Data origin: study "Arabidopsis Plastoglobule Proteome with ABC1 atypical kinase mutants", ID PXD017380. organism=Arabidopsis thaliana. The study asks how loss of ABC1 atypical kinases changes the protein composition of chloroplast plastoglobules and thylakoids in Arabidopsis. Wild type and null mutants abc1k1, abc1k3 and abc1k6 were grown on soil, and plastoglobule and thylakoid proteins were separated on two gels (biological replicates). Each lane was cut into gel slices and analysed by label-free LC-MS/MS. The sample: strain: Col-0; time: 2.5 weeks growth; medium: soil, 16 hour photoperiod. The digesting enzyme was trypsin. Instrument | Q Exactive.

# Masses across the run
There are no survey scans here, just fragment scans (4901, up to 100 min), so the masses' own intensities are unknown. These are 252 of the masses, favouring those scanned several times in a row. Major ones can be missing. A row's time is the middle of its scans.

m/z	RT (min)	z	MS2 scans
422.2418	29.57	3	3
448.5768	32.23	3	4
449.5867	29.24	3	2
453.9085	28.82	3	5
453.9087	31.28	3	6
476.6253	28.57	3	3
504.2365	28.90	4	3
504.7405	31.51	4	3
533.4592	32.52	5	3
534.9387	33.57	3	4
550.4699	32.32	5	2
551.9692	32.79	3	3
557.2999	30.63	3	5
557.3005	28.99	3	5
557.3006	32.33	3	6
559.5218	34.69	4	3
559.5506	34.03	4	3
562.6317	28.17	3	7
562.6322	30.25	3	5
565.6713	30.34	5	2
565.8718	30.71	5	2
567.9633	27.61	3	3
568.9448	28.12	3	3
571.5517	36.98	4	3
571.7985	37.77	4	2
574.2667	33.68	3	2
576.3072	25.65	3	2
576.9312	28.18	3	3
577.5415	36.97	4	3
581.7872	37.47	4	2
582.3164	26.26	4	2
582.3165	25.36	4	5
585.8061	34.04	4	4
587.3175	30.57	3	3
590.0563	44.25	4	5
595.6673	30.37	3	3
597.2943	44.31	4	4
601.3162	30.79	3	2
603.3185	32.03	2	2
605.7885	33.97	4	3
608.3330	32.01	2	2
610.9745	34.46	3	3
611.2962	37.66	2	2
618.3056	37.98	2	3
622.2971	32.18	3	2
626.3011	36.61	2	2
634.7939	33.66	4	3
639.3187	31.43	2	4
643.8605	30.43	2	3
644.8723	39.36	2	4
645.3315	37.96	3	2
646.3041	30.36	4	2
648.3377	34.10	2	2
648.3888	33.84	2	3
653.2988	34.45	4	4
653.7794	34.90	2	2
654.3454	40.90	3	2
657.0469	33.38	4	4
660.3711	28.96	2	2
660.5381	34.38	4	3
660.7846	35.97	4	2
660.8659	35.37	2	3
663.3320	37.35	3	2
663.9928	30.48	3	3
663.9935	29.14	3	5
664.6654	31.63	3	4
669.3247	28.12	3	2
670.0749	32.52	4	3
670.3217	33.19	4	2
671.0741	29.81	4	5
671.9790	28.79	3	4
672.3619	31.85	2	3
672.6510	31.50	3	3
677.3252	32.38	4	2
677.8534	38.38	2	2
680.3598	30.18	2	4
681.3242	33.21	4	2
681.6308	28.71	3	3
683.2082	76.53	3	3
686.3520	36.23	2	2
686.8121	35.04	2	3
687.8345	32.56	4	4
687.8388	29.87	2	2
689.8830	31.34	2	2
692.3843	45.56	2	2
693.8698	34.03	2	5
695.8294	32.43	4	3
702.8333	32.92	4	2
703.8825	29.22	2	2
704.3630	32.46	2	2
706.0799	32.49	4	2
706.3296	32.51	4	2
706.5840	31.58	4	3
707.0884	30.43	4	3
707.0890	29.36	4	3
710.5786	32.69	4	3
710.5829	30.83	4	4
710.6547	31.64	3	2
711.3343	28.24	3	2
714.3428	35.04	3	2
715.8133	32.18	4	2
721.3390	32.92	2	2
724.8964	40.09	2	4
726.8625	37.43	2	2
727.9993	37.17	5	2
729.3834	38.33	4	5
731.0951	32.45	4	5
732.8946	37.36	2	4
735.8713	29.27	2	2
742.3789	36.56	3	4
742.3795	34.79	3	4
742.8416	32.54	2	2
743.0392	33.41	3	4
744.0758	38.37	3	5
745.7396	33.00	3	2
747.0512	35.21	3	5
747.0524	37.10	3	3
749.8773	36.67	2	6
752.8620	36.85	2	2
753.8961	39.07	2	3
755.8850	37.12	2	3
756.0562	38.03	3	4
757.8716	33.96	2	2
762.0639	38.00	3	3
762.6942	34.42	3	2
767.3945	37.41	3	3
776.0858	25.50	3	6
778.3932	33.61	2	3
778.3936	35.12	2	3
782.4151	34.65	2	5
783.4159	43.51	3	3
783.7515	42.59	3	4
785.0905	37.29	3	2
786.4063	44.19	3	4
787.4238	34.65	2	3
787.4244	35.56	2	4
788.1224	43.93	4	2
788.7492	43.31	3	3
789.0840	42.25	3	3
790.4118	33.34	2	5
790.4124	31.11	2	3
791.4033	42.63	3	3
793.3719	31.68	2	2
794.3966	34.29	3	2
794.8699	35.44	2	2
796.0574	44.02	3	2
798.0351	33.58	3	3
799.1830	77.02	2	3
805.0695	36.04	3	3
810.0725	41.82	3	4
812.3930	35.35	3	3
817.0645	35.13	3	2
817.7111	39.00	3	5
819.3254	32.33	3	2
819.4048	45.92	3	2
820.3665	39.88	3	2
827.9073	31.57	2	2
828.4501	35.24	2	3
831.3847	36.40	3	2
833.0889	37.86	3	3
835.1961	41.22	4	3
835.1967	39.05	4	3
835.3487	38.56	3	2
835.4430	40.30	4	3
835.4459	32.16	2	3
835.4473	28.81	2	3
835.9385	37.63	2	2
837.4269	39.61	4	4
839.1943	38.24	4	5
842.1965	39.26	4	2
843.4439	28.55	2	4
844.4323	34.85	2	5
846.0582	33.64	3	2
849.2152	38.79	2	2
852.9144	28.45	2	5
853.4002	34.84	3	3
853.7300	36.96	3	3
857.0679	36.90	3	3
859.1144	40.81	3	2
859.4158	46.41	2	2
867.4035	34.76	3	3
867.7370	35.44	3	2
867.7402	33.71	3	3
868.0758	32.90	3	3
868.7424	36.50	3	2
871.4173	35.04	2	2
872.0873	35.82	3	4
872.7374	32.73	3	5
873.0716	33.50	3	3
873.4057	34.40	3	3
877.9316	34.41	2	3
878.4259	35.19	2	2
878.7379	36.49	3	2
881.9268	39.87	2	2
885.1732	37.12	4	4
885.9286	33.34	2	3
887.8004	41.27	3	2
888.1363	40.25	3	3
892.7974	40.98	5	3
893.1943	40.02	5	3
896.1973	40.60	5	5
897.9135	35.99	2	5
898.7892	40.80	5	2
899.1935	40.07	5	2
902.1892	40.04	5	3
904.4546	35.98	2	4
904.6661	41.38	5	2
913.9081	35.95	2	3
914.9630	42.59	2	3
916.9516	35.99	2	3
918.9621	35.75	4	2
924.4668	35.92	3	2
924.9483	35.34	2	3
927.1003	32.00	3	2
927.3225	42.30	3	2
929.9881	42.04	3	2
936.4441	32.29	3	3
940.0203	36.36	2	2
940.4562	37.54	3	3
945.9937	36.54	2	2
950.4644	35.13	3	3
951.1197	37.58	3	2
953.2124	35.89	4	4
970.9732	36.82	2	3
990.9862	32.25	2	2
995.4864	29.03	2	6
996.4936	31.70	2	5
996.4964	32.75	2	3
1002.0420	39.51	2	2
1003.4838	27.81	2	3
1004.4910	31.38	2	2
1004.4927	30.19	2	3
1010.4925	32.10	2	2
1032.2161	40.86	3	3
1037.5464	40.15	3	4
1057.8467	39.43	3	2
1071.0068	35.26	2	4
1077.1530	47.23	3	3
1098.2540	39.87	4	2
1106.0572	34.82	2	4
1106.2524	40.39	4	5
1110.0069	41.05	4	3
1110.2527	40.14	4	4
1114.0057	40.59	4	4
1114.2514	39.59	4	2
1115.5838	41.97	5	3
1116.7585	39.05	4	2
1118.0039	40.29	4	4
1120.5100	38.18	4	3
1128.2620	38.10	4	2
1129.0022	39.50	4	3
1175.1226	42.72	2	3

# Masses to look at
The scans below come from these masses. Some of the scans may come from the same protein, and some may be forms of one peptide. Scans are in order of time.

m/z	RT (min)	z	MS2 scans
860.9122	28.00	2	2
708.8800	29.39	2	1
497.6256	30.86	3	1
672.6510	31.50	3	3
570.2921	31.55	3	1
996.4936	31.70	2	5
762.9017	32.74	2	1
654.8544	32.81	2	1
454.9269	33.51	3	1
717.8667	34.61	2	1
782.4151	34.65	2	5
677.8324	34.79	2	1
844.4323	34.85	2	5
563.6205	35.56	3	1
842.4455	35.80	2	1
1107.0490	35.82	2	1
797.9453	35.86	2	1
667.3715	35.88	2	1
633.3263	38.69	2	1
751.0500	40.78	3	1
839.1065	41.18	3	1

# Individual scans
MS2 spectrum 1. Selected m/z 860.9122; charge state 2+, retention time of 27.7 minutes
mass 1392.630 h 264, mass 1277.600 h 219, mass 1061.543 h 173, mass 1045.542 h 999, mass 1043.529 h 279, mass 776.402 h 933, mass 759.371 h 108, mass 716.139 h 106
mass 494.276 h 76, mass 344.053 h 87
Peak labels: y4 = 494.276; y7 +PGQ = 776.402; y10 +P[Oxidation]AT = 1061.543; y12 +ES = 1277.600; y13 +D = 1392.630; y7-NH3 = 759.371; y10-H2O = 1043.529
Ranking: {"LNTDESP[Oxidation]ATPGQYGVR": "very low, 30%"}
Protein: Thioredoxin M1, chloroplastic (At1g03680, O48737), if the peptide is right

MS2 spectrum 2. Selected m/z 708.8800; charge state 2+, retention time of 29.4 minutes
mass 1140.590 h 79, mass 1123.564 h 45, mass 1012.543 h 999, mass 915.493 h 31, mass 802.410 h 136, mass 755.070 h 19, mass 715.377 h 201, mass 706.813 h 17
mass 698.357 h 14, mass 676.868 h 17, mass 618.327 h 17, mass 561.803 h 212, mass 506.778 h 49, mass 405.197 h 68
Peak labels: y6 = 618.327; y7 +P = 715.377; y8 +S = 802.410; y9 +L = 915.493; y10 +P = 1012.543; y10++ = 506.778; y7-NH3 = 698.357; y11-H2O++ = 561.803
Ranking: {"YIQPLSPTEAAAR": "very high, 99%"}
Protein: Oxygen-evolving enhancer protein 3-2, chloroplastic (PSBQ2, Q41932)

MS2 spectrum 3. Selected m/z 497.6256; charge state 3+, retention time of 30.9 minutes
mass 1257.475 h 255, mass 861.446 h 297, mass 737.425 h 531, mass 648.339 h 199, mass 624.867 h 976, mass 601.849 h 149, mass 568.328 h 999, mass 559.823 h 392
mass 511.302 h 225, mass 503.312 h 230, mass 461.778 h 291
Peak labels: y4 = 503.312; y6 +SF = 737.425; y7++ +K[Carbamidomethyl] = 461.778; y8++ +V = 511.302; y9++ +N = 568.328; y10++ +I = 624.867; y9-NH3++ = 559.823
Ranking: {"EIINVK[Carbamidomethyl]SFIDKK": "high, 90%"}
Protein: Oxygen-evolving enhancer protein 3-2, chloroplastic (PSBQ2, Q41932)

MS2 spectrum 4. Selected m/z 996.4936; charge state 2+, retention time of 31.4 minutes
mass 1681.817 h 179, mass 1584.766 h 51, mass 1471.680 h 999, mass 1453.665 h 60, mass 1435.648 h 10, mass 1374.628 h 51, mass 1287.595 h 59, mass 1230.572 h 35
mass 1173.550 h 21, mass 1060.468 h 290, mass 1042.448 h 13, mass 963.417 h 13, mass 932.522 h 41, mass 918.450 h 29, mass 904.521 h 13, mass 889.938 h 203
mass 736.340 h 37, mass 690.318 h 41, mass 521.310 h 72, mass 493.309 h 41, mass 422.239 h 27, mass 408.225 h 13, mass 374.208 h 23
Peak labels: y6 = 690.318; y9 +GTD = 963.417; y10 +P = 1060.468; y11 +L = 1173.550; y12 +G = 1230.572; y13 +G = 1287.595; y14 +S = 1374.628; y15 +P = 1471.680; y15++ = 736.340; y16 +L = 1584.766; y17 +P = 1681.817; y18++ +P = 889.938; y19++ +G = 918.450; b5 = 408.225; b6 +L = 521.310; b11 = 932.522; y10-H2O = 1042.448; y15-H2O = 1453.665; a11 = 904.521
Ranking: {"VGGPPLPSGGLPGTDNSDQAR": "very high, 99%"}
Protein: Oxygen-evolving enhancer protein 3-2, chloroplastic (PSBQ2, Q41932)

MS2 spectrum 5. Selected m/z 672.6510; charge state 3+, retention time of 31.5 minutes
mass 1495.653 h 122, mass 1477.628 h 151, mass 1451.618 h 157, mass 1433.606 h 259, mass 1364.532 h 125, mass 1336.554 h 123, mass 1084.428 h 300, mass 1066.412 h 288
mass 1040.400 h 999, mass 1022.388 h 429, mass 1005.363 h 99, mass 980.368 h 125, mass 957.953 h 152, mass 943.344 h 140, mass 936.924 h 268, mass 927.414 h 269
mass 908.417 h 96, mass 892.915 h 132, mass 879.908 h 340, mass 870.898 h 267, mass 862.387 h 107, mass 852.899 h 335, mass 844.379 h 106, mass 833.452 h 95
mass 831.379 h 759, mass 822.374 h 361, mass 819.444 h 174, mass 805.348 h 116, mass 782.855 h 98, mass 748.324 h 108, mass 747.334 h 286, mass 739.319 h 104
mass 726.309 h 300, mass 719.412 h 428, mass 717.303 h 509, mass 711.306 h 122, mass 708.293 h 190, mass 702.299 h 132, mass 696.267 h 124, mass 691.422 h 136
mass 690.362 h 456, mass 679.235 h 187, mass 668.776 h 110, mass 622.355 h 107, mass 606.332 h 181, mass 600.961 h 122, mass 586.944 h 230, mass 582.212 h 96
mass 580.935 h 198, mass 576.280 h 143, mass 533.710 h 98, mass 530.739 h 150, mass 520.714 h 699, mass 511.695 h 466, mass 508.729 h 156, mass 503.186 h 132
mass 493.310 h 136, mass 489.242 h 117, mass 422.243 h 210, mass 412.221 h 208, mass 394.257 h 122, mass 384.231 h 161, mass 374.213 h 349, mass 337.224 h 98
Peak labels: y3 +QAR = 374.213; y4 +D = 489.242; y5 +S = 576.280; y10 = 1084.428; y15 = 1495.653; y15++ = 748.324; b10 = 819.444; y10-H2O = 1066.412; y10-H2O++ = 533.710; y15-H2O = 1477.628; y15-H2O++ = 739.319; y17-H2O++ = 844.379; y18-H2O++ = 892.915
Ranking: {"VGGPPLPSGGLPGTDNSDQAR + an aluminium ion in place of three protons (+23.958 Da) (site open)": "low, 40%"}
Protein: Oxygen-evolving enhancer protein 3-2, chloroplastic (PSBQ2, Q41932), if the peptide is right

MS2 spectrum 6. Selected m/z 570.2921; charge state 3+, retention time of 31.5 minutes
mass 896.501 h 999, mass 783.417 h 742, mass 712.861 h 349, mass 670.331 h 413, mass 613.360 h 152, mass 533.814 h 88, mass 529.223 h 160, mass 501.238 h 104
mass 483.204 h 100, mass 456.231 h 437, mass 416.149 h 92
Peak labels: y4 = 456.231; y6 +VD = 670.331; y7 +I = 783.417; y8 +I = 896.501; y10++ +GI = 533.814; y14++ = 712.861
Ranking: {"NGIGDADGIIIVDHGSR": "high, 90%"}
Protein: Sirohydrochlorin ferrochelatase, chloroplastic (SIRB, Q84JH7)

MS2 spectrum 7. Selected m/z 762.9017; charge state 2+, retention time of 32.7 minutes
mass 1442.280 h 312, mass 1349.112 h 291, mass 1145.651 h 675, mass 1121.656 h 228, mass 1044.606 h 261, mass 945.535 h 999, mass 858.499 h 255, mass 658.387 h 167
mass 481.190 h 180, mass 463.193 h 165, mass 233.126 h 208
Peak labels: y6 = 658.387; y8 +SL = 858.499; y9 +S = 945.535; y10 +V = 1044.606; y11 +T = 1145.651; b4 = 481.190
Ranking: {"YSETVSSLNNVLAK": "high, 90%"}
Protein: Oxygen-evolving enhancer protein 3-2, chloroplastic (PSBQ2, Q41932)

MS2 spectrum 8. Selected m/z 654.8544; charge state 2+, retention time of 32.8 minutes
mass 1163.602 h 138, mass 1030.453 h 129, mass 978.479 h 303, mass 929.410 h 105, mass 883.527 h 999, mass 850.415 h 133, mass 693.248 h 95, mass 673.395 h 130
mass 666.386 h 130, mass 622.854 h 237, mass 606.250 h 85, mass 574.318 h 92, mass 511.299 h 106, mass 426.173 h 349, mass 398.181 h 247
Peak labels: y5 = 574.318; y6 +V = 673.395; y8 +PI = 883.527; b3 +[Formyl]-M[Oxidation]IH = 426.173; b7 = 850.415; b8 +Q = 978.479; a3 = 398.181; precursor-CH4SO++ = 622.854; PIVDQL internal = 666.386
Ranking: {"[Formyl]-M[Oxidation]IHPIVDQLAK": "moderate, 65%", "[Formyl]-MIH[Oxidation]PIVDQLAK": "very low, 20%"}
Protein: Thioredoxin M4, chloroplastic (At3g15360, Q9SEU6)

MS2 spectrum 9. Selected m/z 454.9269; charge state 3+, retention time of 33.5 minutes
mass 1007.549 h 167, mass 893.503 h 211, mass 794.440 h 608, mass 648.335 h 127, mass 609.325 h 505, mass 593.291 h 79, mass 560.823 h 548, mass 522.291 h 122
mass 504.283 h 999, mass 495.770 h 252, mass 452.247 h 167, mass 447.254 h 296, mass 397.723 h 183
Against scan 3, the neutral mass is about 128.10 Da lighter. Shifted by that mass, divided by the ion's charge: scan 3's y6 to 609.325 (y5 here), y7++ to 397.723 (y6++ here), y8++ to 447.254 (y7++ here), y9++ to 504.283 (y8++ here), y10++ to 560.823 (y9++ here).
Peak labels: y4 = 522.291; y5 +S = 609.325; y6 +K[Carbamidomethyl] = 794.440; y6++ = 397.723; y7 +V = 893.503; y7++ = 447.254; y8 +N = 1007.549; y8++ = 504.283; y9++ +I = 560.823; y8-NH3++ = 495.770; b4-H2O = 452.247
Ranking: {"EIINVK[Carbamidomethyl]SFIDK": "high, 90%"}
Protein: Oxygen-evolving enhancer protein 3-2, chloroplastic (PSBQ2, Q41932)

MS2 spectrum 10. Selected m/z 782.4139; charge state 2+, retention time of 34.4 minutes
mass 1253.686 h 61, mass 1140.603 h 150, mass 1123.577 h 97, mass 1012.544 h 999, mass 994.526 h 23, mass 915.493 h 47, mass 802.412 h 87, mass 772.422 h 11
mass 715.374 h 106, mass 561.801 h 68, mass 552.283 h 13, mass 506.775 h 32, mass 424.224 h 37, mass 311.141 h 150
Against scan 2, this peptide measures about 147.07 Da heavier. Recurring here: that scan's y7, y8, y9, y10 and y10++.
Peak labels: y7 = 715.374; y8 +S = 802.412; y9 +L = 915.493; y10 +P = 1012.544; y10++ = 506.775; y11 +Q = 1140.603; y12 +I = 1253.686; b2 +FY = 311.141; b3 +I = 424.224; b4 +Q = 552.283; y10-H2O = 994.526; y11-NH3 = 1123.577; y11-H2O++ = 561.801
Ranking: {"FYIQPLSPTEAAAR": "high, 90%"}
Protein: Oxygen-evolving enhancer protein 3-2, chloroplastic (PSBQ2, Q41932)

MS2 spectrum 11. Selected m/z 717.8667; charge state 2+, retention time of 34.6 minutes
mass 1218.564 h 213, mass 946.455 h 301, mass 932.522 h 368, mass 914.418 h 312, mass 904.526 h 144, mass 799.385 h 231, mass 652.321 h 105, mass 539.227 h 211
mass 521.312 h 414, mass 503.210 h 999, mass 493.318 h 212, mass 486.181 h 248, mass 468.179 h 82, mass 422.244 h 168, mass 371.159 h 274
Compared with scan 4, the neutral mass is about 557.25 Da lighter. Shared peaks include that scan's b6 and b11. Moved by the same mass: that scan's y10 to 503.210 (y5 here), y15 to 914.418 (y10 here).
Peak labels: y5 = 503.210; y10 = 914.418; b6 = 521.312; b11 = 932.522; y5-NH3 = 486.181; a11 = 904.526; PGTD internal = 371.159
Ranking: {"VGGPPLPSGGLPGTDN": "low, 60%"}
Protein: Oxygen-evolving enhancer protein 3-2, chloroplastic (PSBQ2, Q41932), if the peptide is right

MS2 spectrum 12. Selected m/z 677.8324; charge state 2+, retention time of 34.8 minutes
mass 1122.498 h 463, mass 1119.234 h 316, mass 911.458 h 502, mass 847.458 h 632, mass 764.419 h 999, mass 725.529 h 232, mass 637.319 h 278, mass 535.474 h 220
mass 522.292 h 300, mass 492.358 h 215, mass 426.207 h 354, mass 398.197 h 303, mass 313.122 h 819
Peak labels: y4 = 522.292; y6 +LE = 764.419; y7 +M[Oxidation] = 911.458; y7-CH4SO = 847.458
Ranking: {"ESNLM[Oxidation]LEEFVK": "high, 90%"}
Protein: Sirohydrochlorin ferrochelatase, chloroplastic (SIRB, Q84JH7)

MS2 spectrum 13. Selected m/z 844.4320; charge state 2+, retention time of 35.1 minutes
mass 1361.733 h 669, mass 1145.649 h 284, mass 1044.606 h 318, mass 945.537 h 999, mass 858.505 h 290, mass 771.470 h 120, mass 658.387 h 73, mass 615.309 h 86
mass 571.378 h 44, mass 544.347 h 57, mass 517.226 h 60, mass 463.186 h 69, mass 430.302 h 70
Relative to scan 7, the neutral mass is about 163.06 Da heavier. Recurring here: that scan's y6, y8, y9, y10 and y11.
Peak labels: y4 = 430.302; y5 +N = 544.347; y6 +N = 658.387; y7 +L = 771.470; y8 +S = 858.505; y9 +S = 945.537; y10 +V = 1044.606; y11 +T = 1145.649; y13 +SE = 1361.733
Ranking: {"YYSETVSSLNNVLAK": "very high, 99%"}
Protein: Oxygen-evolving enhancer protein 3-2, chloroplastic (PSBQ2, Q41932)

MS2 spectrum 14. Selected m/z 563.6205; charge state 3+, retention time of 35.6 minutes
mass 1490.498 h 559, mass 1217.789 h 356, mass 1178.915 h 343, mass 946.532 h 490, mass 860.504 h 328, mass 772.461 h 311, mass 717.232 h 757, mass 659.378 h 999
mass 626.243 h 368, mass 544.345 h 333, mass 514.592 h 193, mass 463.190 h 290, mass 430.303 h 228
Against scan 13, this peptide measures about 0.99 Da heavier. Shared peaks include scan 13's y4 and y5. Moved by the same mass: that scan's y6 to 659.378, y7 to 772.461, y9 to 946.532.
Peak labels: y4 = 430.303; y5 +N = 544.345; y6 +N[Deamidated] = 659.378; y7 +L = 772.461; y9 +SS = 946.532; b5-H2O = 626.243
Ranking: {"YYSETVSSLN[Deamidated]NVLAK": "moderate, 80%", "YYSETVSSLNN[Deamidated]VLAK": "very low, 10%"}
Protein: Oxygen-evolving enhancer protein 3-2, chloroplastic (PSBQ2, Q41932)

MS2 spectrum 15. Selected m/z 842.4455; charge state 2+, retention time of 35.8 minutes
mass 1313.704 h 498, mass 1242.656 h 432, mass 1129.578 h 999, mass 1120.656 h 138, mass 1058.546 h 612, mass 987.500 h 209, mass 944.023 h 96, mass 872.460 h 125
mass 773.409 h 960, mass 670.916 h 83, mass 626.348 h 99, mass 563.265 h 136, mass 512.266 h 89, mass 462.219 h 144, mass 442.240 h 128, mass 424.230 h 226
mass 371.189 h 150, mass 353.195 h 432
Peak labels: y4 = 462.219; y5 +T = 563.265; y7 +PL = 773.409; y8 +V = 872.460; y9 +D = 987.500; y10 +A = 1058.546; y11 +A = 1129.578; y12 +L = 1242.656; y13 +A = 1313.704; b3 +EQL = 371.189; b6 +ALA = 626.348
Ranking: {"EQLALAADVPLTAES[Formyl]K": "high, 85%"}
Protein: Acyl carrier protein 4, chloroplastic (ACP4, Q9SW21)

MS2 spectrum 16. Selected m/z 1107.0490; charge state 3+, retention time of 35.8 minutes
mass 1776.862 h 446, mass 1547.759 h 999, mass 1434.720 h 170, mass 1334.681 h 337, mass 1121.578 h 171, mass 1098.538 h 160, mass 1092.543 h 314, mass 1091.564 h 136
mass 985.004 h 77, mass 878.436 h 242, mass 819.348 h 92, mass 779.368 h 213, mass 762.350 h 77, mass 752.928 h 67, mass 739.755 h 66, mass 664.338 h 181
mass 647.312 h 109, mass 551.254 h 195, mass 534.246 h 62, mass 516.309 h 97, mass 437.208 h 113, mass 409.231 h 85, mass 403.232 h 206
Peak labels: none made
Ranking: unidentified

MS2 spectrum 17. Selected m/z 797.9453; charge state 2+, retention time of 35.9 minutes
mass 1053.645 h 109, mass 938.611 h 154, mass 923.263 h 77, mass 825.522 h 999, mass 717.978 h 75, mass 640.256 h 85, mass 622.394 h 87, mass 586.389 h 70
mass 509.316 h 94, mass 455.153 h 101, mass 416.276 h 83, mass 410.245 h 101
Peak labels: y6 = 586.389; y9 +PAA = 825.522; y10 +L = 938.611; y11 +D = 1053.645; b6-NH3 = 640.256
Ranking: {"AIENNDLPAAGLVLGK": "high, 90%"}
Protein: Thylakoid lumenal 16.5 kDa protein, chloroplastic (At4g02530, O22773)

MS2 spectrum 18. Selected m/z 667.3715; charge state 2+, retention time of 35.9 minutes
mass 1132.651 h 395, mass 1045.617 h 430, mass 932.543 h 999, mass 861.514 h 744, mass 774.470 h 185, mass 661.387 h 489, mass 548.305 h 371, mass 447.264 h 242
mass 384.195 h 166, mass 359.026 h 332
Peak labels: y4 = 447.264; y5 +T = 548.305; y6 +I = 661.387; y7 +L = 774.470; y8 +S = 861.514; y9 +A = 932.543; y10 +L = 1045.617; y11 +S = 1132.651; b4-H2O = 384.195
Ranking: {"NSSLASLITSVNK": "very high, 99%"}
Protein: Thylakoid lumenal 16.5 kDa protein, chloroplastic (At4g02530, O22773)

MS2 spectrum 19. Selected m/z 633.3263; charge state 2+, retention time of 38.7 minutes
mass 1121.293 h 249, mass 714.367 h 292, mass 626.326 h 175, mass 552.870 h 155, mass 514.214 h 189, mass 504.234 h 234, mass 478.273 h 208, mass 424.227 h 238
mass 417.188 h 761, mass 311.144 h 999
Relative to scan 10, this peptide measures about 298.18 Da lighter. Shared peaks include that scan's b2 and b3. Moved by the same mass: that scan's y8 to 504.234 (y5 here), y10 to 714.367 (y7 here).
Peak labels: y5 = 504.234; y7 +PL = 714.367; b2 +FY = 311.144; b3 +I = 424.227
Ranking: {"FYIQPLSPTEA": "high, 85%"}
Protein: Oxygen-evolving enhancer protein 3-2, chloroplastic (PSBQ2, Q41932)

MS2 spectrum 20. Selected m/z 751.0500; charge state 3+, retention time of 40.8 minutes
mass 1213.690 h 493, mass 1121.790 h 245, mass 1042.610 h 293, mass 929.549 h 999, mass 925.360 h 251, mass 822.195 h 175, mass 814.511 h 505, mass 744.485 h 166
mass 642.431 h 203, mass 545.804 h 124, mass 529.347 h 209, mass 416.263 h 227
Peak labels: y3 +LQR = 416.263; y4 +I = 529.347; y5 +L = 642.431; y7 +AT = 814.511; y8 +D = 929.549; y11 +GNL = 1213.690; b8 = 925.360
Ranking: {"LM[Oxidation]DEAGYEIGNLDATLILQR": "high, 90%"}
Protein: 2-C-methyl-D-erythritol 2,4-cyclodiphosphate synthase, chloroplastic (ISPF, Q9CAK8)

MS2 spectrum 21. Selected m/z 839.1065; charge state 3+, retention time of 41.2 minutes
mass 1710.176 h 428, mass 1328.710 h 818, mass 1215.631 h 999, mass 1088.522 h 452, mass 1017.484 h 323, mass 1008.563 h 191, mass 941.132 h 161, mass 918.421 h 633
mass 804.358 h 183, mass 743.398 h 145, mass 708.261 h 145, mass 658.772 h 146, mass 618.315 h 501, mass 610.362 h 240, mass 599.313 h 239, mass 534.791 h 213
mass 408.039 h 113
Peak labels: y6 = 618.315; y9 +NGE = 918.421; y10 +V = 1017.484; y11 +A = 1088.522; b7 = 610.362; b12 = 1215.631; b13 +L = 1328.710
Ranking: {"IPGGATLIFDTELVAVNGEPSSEAK": "high, 90%"}
Protein: Peptidyl-prolyl cis-trans isomerase FKBP15-1 (FKBP15-1, Q38935)

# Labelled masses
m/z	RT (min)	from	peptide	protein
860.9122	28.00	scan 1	LNTDESP[Oxidation]ATPGQYGVR (only a guess)	At1g03680, if the peptide is right
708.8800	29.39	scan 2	YIQPLSPTEAAAR	PSBQ2
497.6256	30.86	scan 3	EIINVK[Carbamidomethyl]SFIDKK	PSBQ2
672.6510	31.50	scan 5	VGGPPLPSGGLPGTDNSDQAR and an aluminium ion in place of three protons (+23.958 Da), position not fixed by the fragments (only a guess)	PSBQ2, if the peptide is right
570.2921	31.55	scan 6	NGIGDADGIIIVDHGSR	SIRB
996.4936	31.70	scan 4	VGGPPLPSGGLPGTDNSDQAR	PSBQ2
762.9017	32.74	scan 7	YSETVSSLNNVLAK	PSBQ2
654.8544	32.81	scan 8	[Formyl]-M[Oxidation]IHPIVDQLAK (site uncertain)	At3g15360
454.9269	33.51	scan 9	EIINVK[Carbamidomethyl]SFIDK	PSBQ2
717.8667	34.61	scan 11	VGGPPLPSGGLPGTDN (uncertain)	PSBQ2, if the peptide is right
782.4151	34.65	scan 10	FYIQPLSPTEAAAR	PSBQ2
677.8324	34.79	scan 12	ESNLM[Oxidation]LEEFVK	SIRB
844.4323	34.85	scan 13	YYSETVSSLNNVLAK	PSBQ2
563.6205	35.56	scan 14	YYSETVSSLN[Deamidated]NVLAK (site uncertain)	PSBQ2
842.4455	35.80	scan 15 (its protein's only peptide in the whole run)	EQLALAADVPLTAES[Formyl]K	ACP4 (rests on one peptide)
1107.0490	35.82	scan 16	unlabelled	-
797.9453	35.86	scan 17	AIENNDLPAAGLVLGK	At4g02530
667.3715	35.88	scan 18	NSSLASLITSVNK	At4g02530
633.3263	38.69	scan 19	FYIQPLSPTEA	PSBQ2
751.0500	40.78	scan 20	LM[Oxidation]DEAGYEIGNLDATLILQR	ISPF
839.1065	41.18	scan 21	IPGGATLIFDTELVAVNGEPSSEAK	FKBP15-1

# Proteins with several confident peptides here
- Scans 2, 3, 4, 7, 9, 10, 13, 14 and 19: 8 peptides of Oxygen-evolving enhancer protein 3-2, chloroplastic (PSBQ2, Q41932). These scans cover residues 89-109, 119-132, 139-150 and 214-228 of its 230 residues. Scans 5 and 11 may belong here too.
- Scans 6 and 12: 2 peptides of Sirohydrochlorin ferrochelatase, chloroplastic (SIRB, Q84JH7). These scans cover residues 76-92 and 95-105 of its 225 residues.
- Scans 17 and 18: 2 peptides of Thylakoid lumenal 16.5 kDa protein, chloroplastic (At4g02530, O22773). These scans cover residues 125-140 and 171-183 of its 216 residues.